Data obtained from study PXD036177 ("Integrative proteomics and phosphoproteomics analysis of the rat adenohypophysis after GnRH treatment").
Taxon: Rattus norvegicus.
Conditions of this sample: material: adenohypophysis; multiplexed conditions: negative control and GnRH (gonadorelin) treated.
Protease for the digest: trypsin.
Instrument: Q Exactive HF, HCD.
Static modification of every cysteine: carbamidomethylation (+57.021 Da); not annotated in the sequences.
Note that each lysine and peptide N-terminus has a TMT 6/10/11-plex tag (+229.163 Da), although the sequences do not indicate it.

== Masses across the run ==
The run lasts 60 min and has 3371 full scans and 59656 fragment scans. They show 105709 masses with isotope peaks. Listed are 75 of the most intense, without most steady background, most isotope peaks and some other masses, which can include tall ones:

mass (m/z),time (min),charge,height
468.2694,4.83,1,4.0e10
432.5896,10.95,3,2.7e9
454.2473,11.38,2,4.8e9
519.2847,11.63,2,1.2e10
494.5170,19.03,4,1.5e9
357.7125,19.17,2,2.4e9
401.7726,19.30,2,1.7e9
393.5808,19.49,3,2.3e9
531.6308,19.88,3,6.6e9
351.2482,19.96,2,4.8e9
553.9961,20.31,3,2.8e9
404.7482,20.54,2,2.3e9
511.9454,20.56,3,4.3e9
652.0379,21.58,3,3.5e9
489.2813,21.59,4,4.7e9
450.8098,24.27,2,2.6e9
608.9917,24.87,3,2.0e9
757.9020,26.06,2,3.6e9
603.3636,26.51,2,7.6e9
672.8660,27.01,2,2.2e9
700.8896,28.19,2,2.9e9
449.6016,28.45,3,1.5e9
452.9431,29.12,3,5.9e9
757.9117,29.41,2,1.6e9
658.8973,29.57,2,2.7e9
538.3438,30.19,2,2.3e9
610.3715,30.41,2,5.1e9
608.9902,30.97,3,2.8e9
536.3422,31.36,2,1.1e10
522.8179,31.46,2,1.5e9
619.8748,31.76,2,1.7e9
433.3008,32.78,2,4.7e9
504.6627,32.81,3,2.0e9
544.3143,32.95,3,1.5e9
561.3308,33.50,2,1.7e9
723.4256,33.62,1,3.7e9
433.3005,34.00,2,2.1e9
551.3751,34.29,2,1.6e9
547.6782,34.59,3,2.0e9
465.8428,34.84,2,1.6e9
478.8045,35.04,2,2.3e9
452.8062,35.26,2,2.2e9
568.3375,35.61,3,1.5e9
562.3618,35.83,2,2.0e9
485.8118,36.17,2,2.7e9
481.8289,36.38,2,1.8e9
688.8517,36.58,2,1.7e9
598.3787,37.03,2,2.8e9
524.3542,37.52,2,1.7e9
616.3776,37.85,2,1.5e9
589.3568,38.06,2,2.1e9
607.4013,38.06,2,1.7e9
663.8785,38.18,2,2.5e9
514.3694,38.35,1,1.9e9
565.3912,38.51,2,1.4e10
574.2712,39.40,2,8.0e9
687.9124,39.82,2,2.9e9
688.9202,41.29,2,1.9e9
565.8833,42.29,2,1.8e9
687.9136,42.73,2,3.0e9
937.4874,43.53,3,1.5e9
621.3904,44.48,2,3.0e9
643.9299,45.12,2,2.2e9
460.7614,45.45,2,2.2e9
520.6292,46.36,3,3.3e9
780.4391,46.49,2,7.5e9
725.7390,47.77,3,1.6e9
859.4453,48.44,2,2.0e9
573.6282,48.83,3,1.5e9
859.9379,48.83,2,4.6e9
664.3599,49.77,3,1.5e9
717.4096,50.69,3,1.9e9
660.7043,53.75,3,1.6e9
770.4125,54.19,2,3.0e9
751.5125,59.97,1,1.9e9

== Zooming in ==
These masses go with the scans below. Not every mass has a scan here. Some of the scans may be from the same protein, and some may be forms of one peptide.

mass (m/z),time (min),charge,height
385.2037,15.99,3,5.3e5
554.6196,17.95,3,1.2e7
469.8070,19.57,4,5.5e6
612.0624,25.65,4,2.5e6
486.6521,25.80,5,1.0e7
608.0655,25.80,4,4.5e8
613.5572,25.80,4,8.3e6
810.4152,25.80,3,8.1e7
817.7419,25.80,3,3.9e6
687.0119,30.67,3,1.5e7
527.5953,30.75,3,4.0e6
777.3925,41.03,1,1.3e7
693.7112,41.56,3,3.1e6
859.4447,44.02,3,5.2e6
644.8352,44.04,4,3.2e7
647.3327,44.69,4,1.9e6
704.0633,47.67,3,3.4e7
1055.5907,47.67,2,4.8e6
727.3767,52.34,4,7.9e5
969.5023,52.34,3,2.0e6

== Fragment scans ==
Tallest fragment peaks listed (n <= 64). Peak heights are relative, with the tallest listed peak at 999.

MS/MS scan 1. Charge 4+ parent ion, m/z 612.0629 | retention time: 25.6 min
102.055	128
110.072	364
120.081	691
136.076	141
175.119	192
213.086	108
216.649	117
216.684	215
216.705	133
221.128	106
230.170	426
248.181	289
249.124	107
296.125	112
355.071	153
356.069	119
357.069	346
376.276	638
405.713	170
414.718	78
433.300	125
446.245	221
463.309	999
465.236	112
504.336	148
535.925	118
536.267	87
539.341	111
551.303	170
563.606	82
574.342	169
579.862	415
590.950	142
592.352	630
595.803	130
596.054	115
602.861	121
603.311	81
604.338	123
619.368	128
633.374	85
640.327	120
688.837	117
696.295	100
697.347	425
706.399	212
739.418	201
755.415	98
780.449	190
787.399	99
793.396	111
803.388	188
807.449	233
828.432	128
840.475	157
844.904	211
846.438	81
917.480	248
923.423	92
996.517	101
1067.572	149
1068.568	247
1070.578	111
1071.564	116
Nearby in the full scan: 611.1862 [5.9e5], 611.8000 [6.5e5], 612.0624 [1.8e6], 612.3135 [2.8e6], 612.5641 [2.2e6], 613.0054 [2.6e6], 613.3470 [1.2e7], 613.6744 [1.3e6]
Fragment matches: 376.276 y1 +K; 463.309 y2 +S; 592.352 y3 +E; 739.418 y4 +F; 840.475 y5 +T; 787.399 b4; 640.327 b8++; 697.347 b9++ +N; 465.236 b9+++; 803.388 b11++ +PD; 535.925 b11+++; 574.342 y3-H2O; 996.517 b6-H2O; 688.837 b9-NH3++; 844.904 b12-H2O++; 213.086 internal-PD; 221.128 internal-TF-CO; 249.124 internal-TF; 102.055 E immonium; 110.072 H immonium; 120.081 F immonium; 230.170 cleaved tag
Interpretation: QFEH(ox)LNHQNPDTFESK (confidence 70%)

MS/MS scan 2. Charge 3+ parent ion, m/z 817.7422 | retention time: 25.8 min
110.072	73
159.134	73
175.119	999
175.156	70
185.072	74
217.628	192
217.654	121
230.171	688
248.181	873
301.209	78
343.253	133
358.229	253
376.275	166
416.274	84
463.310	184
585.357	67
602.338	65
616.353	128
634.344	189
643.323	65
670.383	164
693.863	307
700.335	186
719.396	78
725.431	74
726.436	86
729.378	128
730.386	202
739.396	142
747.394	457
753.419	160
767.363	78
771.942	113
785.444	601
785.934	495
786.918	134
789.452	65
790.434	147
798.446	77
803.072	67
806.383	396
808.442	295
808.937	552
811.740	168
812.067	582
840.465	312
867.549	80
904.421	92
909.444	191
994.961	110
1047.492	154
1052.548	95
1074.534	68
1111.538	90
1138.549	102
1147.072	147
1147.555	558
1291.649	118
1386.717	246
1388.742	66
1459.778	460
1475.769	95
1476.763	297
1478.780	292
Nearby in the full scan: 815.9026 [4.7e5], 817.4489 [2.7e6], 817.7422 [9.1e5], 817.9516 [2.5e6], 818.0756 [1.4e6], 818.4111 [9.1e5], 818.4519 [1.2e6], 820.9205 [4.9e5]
Fragment matches: no ion series assigned
Interpretation: no peptide assigned

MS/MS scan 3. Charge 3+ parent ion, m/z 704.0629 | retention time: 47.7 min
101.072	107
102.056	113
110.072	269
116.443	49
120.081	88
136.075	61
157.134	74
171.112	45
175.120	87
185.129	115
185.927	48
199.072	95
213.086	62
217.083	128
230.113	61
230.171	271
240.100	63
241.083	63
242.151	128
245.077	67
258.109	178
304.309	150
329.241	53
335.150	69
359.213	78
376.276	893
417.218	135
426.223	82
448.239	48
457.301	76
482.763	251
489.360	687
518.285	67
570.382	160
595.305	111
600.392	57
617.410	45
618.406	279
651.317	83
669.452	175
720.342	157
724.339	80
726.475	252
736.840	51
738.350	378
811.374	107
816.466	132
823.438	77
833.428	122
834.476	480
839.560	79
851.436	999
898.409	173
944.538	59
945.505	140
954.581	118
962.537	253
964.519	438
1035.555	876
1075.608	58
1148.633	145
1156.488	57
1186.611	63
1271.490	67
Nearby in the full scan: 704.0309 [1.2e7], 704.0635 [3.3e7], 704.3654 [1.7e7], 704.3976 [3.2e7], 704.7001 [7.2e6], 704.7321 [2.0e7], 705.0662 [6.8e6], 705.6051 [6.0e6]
Fragment matches: 376.276 y1 +K; 489.360 y2 +L; 618.406 y3 +E; 834.476 y5 +ES; 962.537 y6 +Q; 1075.608 y7 +I; 359.213 b1 +E; 651.317 b3 +YE; 738.350 b4 +S; 851.436 b5 +I; 964.519 b6 +I; 1035.555 b7 +A; 1148.633 b8 +I; 600.392 y3-H2O; 816.466 y5-H2O; 945.505 y6-NH3; 720.342 b4-H2O; 833.428 b5-H2O; 823.438 a5; 157.134 internal-IA-CO; 185.129 internal-IA; 199.072 internal-ES-H2O; 217.083 internal-ES; 230.113 internal-QE-CO; 240.100 internal-QE-H2O; 242.151 internal-IQ; 258.109 internal-QE; 101.072 Q immonium; 102.056 E immonium; 136.075 Y immonium; 230.171 cleaved tag
Interpretation: EYESIIAIQESELK (confidence 99%)

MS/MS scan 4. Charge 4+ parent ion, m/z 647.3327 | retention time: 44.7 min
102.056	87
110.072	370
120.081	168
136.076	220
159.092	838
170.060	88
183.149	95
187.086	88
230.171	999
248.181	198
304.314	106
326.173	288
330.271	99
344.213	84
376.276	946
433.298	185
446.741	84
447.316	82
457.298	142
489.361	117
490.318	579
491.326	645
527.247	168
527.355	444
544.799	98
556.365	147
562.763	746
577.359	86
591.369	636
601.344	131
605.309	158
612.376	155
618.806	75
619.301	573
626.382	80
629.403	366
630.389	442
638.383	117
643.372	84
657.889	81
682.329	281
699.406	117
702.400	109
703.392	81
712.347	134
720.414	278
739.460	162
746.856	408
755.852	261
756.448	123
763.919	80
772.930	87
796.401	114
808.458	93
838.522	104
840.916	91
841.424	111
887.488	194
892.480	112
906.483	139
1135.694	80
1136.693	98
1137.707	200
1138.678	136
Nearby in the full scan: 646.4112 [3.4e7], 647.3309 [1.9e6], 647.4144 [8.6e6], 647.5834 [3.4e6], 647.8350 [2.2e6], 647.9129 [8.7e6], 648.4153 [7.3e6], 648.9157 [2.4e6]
Fragment matches: 376.276 y1 +K; 490.318 y2 +N; 591.369 y3 +T; 720.414 y4 +E; 906.483 y5 +W; 527.247 b7++; 562.763 b8++ +A; 619.301 b9++ +I; 712.347 b10++ +W; 755.852 b11++ +S; 840.916 b13++ +VA; 702.400 y4-H2O; 703.392 y4-NH3; 746.856 b11-H2O++; 796.401 b12-H2O++; 102.056 E immonium; 110.072 H immonium; 159.092 W immonium; 230.171 cleaved tag; 841.424 b13++ 13C
Interpretation: QEQAHDDAIWSVAWETNK (confidence 99%)

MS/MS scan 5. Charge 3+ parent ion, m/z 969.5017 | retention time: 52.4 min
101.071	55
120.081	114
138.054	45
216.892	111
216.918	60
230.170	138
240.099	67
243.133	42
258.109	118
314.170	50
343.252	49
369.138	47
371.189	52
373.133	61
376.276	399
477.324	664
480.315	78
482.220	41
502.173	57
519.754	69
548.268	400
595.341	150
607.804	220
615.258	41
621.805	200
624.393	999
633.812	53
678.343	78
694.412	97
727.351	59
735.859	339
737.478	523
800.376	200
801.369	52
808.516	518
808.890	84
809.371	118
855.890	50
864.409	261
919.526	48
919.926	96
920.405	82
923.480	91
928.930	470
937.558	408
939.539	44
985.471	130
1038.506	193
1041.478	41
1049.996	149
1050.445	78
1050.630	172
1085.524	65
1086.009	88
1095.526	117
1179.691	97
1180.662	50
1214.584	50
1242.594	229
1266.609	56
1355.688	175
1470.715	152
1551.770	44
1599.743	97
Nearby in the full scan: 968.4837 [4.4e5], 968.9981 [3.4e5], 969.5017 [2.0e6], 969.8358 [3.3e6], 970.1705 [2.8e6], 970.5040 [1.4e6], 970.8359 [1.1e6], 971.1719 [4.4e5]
Fragment matches: 376.276 y1 +K; 477.324 y2 +T; 624.393 y3 +F; 737.478 y4 +L; 808.516 y5 +A; 937.558 y6 +E; 1050.630 y7 +L; 1179.691 y8 +E; 343.252 b1 +L; 480.315 b2 +H; 595.341 b3 +D; 694.412 b4 +V; 923.480 b6 +NN(deam); 1038.506 b7 +D; 519.754 b7++; 1095.526 b8 +G; 548.268 b8++; 1242.594 b9 +F; 621.805 b9++; 1355.688 b10 +L; 678.343 b10++; 1470.715 b11 +D; 735.859 b11++; 1599.743 b12 +E; 800.376 b12++; 864.409 b13++ +Q; 928.930 b14++ +E; 985.471 b15++ +L; 1049.996 b16++ +E; 1085.524 b17++ +A; 727.351 b11-NH3++; 855.890 b13-NH3++; 919.926 b14-H2O++; 920.405 b14-NH3++; 1041.478 b16-NH3++; 240.099 internal-EQ-H2O; 243.133 internal-EL; 258.109 internal-EQ; 314.170 internal-LEA; 373.133 internal-DEQ; 101.071 Q immonium; 120.081 F immonium; 230.170 cleaved tag
Interpretation: LHDVNN(deam)DGFLDEQELEALFTK (confidence 60%); LHDVN(deam)NDGFLDEQELEALFTK (confidence 40%)
Positional isomers that this scan does not fully resolve.

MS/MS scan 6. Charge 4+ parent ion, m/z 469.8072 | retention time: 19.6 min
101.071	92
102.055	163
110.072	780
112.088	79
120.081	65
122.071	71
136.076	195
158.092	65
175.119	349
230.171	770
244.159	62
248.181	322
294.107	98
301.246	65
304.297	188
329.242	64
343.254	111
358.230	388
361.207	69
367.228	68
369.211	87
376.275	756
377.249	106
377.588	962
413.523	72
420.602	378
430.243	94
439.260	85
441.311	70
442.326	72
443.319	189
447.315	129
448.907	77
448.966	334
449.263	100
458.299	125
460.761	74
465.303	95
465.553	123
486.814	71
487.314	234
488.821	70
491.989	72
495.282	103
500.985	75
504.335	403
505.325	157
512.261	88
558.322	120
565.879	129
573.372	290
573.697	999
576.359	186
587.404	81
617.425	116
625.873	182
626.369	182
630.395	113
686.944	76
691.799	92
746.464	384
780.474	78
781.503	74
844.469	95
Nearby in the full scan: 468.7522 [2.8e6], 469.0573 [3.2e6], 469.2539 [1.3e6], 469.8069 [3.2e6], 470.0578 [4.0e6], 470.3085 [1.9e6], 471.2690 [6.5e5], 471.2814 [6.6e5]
Fragment matches: 376.275 y1 +K; 504.335 y2 +Q; 617.425 y3 +L; 746.464 y4 +E; 565.879 b4++; 377.588 b4+++; 630.395 b5++ +E; 420.602 b5+++; 686.944 b6++ +L; 458.299 b6+++; 500.985 b7+++ +Q; 487.314 y2-NH3; 244.159 y2-NH3++; 844.469 y5-NH3; 465.303 precursor-H2O++++; 465.553 precursor-NH3++++; 101.071 Q immonium; 102.055 E immonium; 230.171 cleaved tag
Interpretation: KKADELQK (confidence 90%)

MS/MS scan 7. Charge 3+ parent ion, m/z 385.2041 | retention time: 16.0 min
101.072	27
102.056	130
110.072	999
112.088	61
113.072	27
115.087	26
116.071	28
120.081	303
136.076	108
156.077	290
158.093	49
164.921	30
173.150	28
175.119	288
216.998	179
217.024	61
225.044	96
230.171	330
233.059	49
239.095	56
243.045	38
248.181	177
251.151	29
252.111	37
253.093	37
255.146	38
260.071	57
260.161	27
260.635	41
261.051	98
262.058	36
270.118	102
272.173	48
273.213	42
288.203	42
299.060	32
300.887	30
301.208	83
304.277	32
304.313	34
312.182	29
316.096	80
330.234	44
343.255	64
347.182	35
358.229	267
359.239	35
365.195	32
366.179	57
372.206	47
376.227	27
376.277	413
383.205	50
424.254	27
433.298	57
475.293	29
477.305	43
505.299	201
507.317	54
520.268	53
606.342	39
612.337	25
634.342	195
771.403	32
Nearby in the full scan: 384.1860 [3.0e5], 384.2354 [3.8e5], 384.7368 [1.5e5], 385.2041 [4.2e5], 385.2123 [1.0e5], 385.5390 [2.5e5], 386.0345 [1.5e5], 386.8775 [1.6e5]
Fragment matches: 156.077 y1 +H; 270.118 y2 +N; 383.205 y3 +L; 520.268 y4 +H; 260.635 y4++; 358.229 b1 +Q; 505.299 b2 +F; 634.342 b3 +E; 771.403 b4 +H; 252.111 y2-H2O; 253.093 y2-NH3; 365.195 y3-H2O; 366.179 y3-NH3; 330.234 a1; 477.305 a2; 606.342 a3; 251.151 internal-HL; 101.072 Q immonium; 102.056 E immonium; 110.072 H immonium; 120.081 F immonium; 230.171 cleaved tag
Interpretation: QFEHLNH (confidence 99%)

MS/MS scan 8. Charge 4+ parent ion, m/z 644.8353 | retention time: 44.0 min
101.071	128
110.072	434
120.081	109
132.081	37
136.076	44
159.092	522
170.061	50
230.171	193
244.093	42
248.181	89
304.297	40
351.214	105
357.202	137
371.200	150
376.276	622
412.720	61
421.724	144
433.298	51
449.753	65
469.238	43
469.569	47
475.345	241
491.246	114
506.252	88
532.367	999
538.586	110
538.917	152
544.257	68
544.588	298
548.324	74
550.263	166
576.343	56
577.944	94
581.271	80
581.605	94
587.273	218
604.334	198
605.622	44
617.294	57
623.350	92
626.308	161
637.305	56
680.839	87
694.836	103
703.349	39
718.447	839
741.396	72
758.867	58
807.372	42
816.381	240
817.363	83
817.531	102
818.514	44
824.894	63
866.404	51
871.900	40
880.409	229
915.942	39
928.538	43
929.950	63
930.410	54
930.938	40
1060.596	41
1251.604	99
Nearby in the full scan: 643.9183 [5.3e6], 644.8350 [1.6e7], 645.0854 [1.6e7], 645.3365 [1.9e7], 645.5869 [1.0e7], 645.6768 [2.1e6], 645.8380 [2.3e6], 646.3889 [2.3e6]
Fragment matches: 376.276 y1 +K; 475.345 y2 +V; 532.367 y3 +G; 718.447 y4 +W; 1060.596 y7 +DQV; 491.246 b2 +TC; 604.334 b3 +I; 741.396 b4 +H; 371.200 b4++; 421.724 b5++ +T; 1251.604 b8 +FFD; 626.308 b8++; 694.836 b9++ +H; 758.867 b10++ +Q; 816.381 b11++ +D; 544.588 b11+++; 880.409 b12++ +Q; 587.273 b12+++; 929.950 b13++ +V; 351.214 y4-NH3++; 412.720 b5-H2O++; 807.372 b11-H2O++; 871.900 b12-NH3++; 576.343 a3; 244.093 internal-QD; 101.071 Q immonium; 110.072 H immonium; 120.081 F immonium; 159.092 W immonium; 230.171 cleaved tag
Interpretation: TCIHTFFDHQDQVWGVK (confidence 99%)

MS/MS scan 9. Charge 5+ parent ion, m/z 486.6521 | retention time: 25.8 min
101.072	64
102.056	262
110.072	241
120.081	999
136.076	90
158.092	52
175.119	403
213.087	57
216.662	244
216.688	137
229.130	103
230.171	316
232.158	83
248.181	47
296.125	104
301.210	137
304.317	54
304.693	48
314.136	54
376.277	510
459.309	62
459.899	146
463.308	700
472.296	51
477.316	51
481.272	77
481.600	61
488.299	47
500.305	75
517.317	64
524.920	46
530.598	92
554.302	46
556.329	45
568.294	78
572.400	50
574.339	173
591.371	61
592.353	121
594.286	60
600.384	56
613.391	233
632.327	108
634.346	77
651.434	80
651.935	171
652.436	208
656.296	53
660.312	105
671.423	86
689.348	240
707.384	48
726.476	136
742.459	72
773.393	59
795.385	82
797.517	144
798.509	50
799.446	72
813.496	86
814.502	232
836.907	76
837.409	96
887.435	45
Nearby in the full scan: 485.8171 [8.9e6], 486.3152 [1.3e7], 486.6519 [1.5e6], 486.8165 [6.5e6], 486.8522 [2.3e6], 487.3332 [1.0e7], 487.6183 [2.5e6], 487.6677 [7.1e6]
Fragment matches: 376.277 y1 +K; 463.308 y2 +S; 232.158 y2++; 592.353 y3 +E; 773.393 y11++; 634.346 b3 +QFE; 568.294 b7++; 632.327 b8++ +Q; 689.348 b9++ +N; 459.899 b9+++; 795.385 b11++ +PD; 530.598 b11+++; 574.339 y3-H2O; 836.907 b12-H2O++; 837.409 b12-NH3++; 213.087 internal-PD; 296.125 internal-PDT-H2O; 314.136 internal-PDT; 101.072 Q immonium; 102.056 E immonium; 110.072 H immonium; 120.081 F immonium; 230.171 cleaved tag
Interpretation: QFEHLNHQNPDTFESK (confidence 99%)

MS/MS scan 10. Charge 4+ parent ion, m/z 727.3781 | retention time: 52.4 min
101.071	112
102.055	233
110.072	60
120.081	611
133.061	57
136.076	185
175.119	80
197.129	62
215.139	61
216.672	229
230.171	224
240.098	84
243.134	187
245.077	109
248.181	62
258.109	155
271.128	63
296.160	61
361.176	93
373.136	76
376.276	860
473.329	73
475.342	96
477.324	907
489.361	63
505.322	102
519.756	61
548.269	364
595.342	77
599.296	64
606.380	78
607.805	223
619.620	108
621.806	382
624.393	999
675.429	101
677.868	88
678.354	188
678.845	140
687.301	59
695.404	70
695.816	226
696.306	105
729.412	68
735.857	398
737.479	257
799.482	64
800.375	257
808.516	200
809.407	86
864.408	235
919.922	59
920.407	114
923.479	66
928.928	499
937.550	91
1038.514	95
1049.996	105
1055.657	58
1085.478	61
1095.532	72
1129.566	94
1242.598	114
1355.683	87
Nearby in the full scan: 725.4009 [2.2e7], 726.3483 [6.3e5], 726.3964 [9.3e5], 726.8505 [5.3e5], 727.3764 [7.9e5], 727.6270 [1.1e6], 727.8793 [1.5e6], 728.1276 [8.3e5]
Fragment matches: 376.276 y1 +K; 477.324 y2 +T; 624.393 y3 +F; 737.479 y4 +L; 808.516 y5 +A; 937.550 y6 +E; 595.342 b3 +LHD; 923.479 b6 +VNN(deam); 1038.514 b7 +D; 519.756 b7++; 1095.532 b8 +G; 548.269 b8++; 1242.598 b9 +F; 621.806 b9++; 1355.683 b10 +L; 735.857 b11++ +D; 800.375 b12++ +E; 864.408 b13++ +Q; 928.928 b14++ +E; 1049.996 b16++ +LE; 606.380 y3-H2O; 919.922 b14-H2O++; 215.139 internal-EL-CO; 240.098 internal-EQ-H2O; 243.134 internal-EL; 245.077 internal-DE; 258.109 internal-EQ; 373.136 internal-DEQ; 101.071 Q immonium; 102.055 E immonium; 110.072 H immonium; 120.081 F immonium; 230.171 cleaved tag
Interpretation: LHDVNN(deam)DGFLDEQELEALFTK (confidence 50%); LHDVN(deam)NDGFLDEQELEALFTK (confidence 45%)
Positional isomers that this scan does not fully resolve.

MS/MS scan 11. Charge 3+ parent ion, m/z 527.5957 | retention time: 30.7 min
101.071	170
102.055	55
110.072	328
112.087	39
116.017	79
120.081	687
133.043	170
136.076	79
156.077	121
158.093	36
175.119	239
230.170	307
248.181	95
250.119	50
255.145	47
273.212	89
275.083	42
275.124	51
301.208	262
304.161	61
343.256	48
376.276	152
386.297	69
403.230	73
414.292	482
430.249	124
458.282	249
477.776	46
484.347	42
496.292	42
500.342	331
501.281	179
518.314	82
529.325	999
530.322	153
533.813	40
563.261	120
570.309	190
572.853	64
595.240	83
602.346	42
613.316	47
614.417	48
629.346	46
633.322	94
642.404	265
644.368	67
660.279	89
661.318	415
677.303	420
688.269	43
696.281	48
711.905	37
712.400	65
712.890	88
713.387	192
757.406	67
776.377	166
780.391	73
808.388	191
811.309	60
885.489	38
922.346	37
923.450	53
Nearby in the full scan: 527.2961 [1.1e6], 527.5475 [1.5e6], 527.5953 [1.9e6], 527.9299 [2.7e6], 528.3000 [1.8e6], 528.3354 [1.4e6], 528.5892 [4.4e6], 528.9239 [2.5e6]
Fragment matches: 156.077 y1 +H; 595.240 y5; 696.281 y6 +T; 811.309 y7 +D; 343.256 b1 +L; 458.282 b2 +D; 529.325 b3 +A; 642.404 b4 +L; 885.489 b6 +QD; 275.124 y2-H2O; 922.346 y8-NH3; 101.071 Q immonium; 110.072 H immonium; 230.170 cleaved tag
Interpretation: LDALQDTGMNHH (confidence 99%)

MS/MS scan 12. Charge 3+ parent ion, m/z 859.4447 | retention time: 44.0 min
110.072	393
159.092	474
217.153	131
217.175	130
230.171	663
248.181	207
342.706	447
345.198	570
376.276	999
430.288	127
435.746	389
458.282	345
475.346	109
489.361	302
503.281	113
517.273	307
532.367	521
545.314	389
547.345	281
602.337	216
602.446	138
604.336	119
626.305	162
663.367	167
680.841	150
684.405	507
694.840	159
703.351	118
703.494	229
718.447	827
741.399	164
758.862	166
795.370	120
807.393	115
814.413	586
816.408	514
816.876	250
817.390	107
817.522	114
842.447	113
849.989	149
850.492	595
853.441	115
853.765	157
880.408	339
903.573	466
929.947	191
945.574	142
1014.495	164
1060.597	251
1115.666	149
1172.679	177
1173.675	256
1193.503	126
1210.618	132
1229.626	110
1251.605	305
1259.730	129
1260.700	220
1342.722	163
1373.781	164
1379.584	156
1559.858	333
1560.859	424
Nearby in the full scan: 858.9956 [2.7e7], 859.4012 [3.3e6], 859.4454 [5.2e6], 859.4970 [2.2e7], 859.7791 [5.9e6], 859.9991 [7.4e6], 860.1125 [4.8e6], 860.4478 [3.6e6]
The same neutral mass as scan 8, in a different charge state and at about the same time. The peaks in common include that scan's b10++, b12++, b13++, y1, y2, y3, y4 and y7.
Fragment matches: 376.276 y1 +K; 475.346 y2 +V; 532.367 y3 +G; 718.447 y4 +W; 817.522 y5 +V; 945.574 y6 +Q; 1060.597 y7 +D; 663.367 y9++ +HQ; 604.336 b3 +TCI; 741.399 b4 +H; 842.447 b5 +T; 1251.605 b8 +FFD; 626.305 b8++; 694.840 b9++ +H; 758.862 b10++ +Q; 880.408 b12++ +DQ; 929.947 b13++ +V; 853.441 precursor-H2O+++; 853.765 precursor-NH3+++; 110.072 H immonium; 159.092 W immonium; 230.171 cleaved tag
Interpretation: TCIHTFFDHQDQVWGVK (confidence 99%)
Probable second peptide in the scan: DLSGPDAETLLK [z=2] - 458.282 b2; 489.361 y2; 545.314 b3; 602.337 b4; 602.446 y3; 703.494 y4; 814.413 b6; 903.573 y6; 1014.495 b8; 1172.679 y9

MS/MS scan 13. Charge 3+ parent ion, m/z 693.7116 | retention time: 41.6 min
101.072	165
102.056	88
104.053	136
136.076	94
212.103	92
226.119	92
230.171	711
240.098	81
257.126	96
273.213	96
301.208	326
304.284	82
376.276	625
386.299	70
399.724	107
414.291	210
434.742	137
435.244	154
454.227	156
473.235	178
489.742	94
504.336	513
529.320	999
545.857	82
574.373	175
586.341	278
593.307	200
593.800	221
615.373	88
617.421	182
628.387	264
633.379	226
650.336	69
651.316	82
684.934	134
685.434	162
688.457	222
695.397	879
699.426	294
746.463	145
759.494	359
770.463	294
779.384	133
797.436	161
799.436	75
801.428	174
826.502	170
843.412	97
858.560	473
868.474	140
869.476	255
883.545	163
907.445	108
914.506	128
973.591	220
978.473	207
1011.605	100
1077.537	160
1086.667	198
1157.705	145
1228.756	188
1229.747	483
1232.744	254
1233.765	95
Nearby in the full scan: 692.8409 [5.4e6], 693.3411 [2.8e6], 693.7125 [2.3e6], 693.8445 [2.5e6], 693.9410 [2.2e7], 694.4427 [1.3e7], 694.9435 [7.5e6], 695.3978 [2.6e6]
Fragment matches: 376.276 y1 +K; 504.336 y2 +Q; 633.379 y3 +E; 746.463 y4 +L; 651.316 b3 +Q(deam)EY; 779.384 b4 +Q; 907.445 b5 +Q; 978.473 b6 +A; 1077.537 b7 +V; 615.373 y3-H2O; 101.072 Q immonium; 102.056 E immonium; 136.076 Y immonium; 230.171 cleaved tag
Interpretation: Q(deam)EYQQAVQQLEQK (confidence 50%); QEYQ(deam)QAVQQLEQK (confidence 45%)
Positional isomers that this scan does not fully resolve.

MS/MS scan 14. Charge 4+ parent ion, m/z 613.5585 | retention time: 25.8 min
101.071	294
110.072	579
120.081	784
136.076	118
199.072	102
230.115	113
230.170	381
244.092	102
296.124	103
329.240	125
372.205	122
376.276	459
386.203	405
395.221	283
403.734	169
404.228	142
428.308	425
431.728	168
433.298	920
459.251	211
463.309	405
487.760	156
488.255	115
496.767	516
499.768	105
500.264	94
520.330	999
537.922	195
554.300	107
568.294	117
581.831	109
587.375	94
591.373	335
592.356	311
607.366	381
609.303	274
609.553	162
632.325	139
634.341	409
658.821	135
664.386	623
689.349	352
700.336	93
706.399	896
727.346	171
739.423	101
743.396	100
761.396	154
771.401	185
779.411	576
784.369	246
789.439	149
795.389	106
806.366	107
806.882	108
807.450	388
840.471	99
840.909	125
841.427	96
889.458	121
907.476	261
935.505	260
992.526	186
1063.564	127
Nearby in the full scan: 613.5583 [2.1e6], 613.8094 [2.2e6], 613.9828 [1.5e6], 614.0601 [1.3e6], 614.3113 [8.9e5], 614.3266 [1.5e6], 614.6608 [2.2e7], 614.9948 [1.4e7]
Compared with scan 9, the neutral mass is about 21.98 Da heavier. Recurring here: scan 9's b3, b7++, b8++, b9++, y1, y2 and y3. Moved by the same mass, divided by the ion's charge: scan 9's b11+++ to 537.922, y11++ to 784.369.
Fragment matches: 376.276 y1 +K; 463.309 y2 +S; 592.356 y3 +E; 739.423 y4 +F; 840.471 y5 +T; 658.821 y9++; 727.346 y10++ +H; 784.369 y11++ +N; 840.909 y12++ +L; 634.341 b3 +QFE; 771.401 b4 +H; 386.203 b4++; 499.768 b6++ +LN; 568.294 b7++ +H; 632.325 b8++ +Q; 689.349 b9++ +N; 537.922 b11+++ +PD(na); 609.303 precursor-NH3++++; 101.071 Q immonium; 110.072 H immonium; 120.081 F immonium; 230.170 cleaved tag; 609.553 precursor-NH3++++ 13C
Interpretation: QFEHLNHQNPDTFESK and a sodium ion in place of a proton (+21.982 Da), position not fixed by the fragments (confidence 90%)

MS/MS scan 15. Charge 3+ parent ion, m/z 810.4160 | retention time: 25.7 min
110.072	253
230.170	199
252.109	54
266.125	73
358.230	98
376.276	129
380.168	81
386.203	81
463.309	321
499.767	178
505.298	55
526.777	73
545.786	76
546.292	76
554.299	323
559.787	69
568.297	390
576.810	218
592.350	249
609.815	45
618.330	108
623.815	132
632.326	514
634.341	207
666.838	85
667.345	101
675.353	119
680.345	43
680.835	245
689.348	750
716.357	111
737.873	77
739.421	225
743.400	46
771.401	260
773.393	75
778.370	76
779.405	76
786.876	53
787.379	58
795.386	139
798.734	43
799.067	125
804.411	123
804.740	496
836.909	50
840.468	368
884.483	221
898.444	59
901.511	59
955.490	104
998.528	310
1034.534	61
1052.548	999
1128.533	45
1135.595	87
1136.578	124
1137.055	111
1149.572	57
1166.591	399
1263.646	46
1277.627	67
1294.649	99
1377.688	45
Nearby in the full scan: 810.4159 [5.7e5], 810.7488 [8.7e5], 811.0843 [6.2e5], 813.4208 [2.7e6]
Same neutral mass as scan 9, at another charge and at about the same time. The peaks in common include scan 9's b3, b7++, b8++, b9++, b11++, y1, y2 and y3.
Fragment matches: 376.276 y1 +K; 463.309 y2 +S; 592.350 y3 +E; 739.421 y4 +F; 840.468 y5 +T; 955.490 y6 +D; 1052.548 y7 +P; 526.777 y7++; 1166.591 y8 +N; 1294.649 y9 +Q; 716.357 y10++ +H; 898.444 y13++ +HLN; 358.230 b1 +Q; 505.298 b2 +F; 634.341 b3 +E; 771.401 b4 +H; 386.203 b4++; 884.483 b5 +L; 998.528 b6 +N; 499.767 b6++; 1135.595 b7 +H; 568.297 b7++; 1263.646 b8 +Q; 632.326 b8++; 1377.688 b9 +N; 689.348 b9++; 737.873 b10++ +P; 795.386 b11++ +D; 1034.534 y7-H2O; 1149.572 y8-NH3; 1277.627 y9-NH3; 559.787 b7-NH3++; 623.815 b8-NH3++; 680.345 b9-H2O++; 680.835 b9-NH3++; 786.876 b11-NH3++; 836.909 b12-H2O++; 743.400 a4; 804.411 precursor-H2O+++; 804.740 precursor-NH3+++; 252.109 internal-NH; 266.125 internal-HQ; 380.168 internal-NHQ; 110.072 H immonium; 230.170 cleaved tag; 787.379 b11-NH3++ 13C
Interpretation: QFEHLNHQNPDTFESK (confidence 99%)

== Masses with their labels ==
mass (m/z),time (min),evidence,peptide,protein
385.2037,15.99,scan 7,QFEHLNH,Nucb2
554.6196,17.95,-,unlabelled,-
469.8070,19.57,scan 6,KKADELQK,Nucb2
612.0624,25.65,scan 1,QFEH(ox)LNHQNPDTFESK (uncertain),"Nucb2, if the peptide is right"
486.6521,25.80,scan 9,QFEHLNHQNPDTFESK,Nucb2
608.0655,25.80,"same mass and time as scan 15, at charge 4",QFEHLNHQNPDTFESK,Nucb2
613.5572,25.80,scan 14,"QFEHLNHQNPDTFESK plus a sodium ion in place of a proton (+21.982 Da), site not determined",Nucb2
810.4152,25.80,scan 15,QFEHLNHQNPDTFESK,Nucb2
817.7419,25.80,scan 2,unlabelled,-
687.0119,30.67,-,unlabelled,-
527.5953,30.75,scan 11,LDALQDTGMNHH,Nucb2
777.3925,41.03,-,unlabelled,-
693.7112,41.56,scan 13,Q(deam)EYQQAVQQLEQK (site uncertain),Nucb2
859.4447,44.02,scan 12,TCIHTFFDHQDQVWGVK,Skic8
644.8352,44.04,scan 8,TCIHTFFDHQDQVWGVK,Skic8
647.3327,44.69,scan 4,QEQAHDDAIWSVAWETNK,Skic8
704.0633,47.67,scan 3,EYESIIAIQESELK,Nucb2
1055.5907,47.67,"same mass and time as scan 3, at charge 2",EYESIIAIQESELK,Nucb2
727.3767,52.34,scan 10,LHDVNN(deam)DGFLDEQELEALFTK (site uncertain),Nucb2
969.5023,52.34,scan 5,LHDVNN(deam)DGFLDEQELEALFTK (site uncertain),Nucb2

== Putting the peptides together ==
- Scans 3, 5, 6, 7, 9, 10, 11, 13, 14 and 15: 7 peptides of Nucleobindin-2 (Nucb2, Q9JI85). These scans cover residues 122-133, 138-153, 252-272, 349-370 and 387-399 of its 420 residues. Scan 1 may belong here too.
- Scans 4, 8 and 12: 2 peptides of Superkiller complex protein 8 (Skic8, Q4V7A0). These scans cover residues 11-28 and 265-281 of its 305 residues.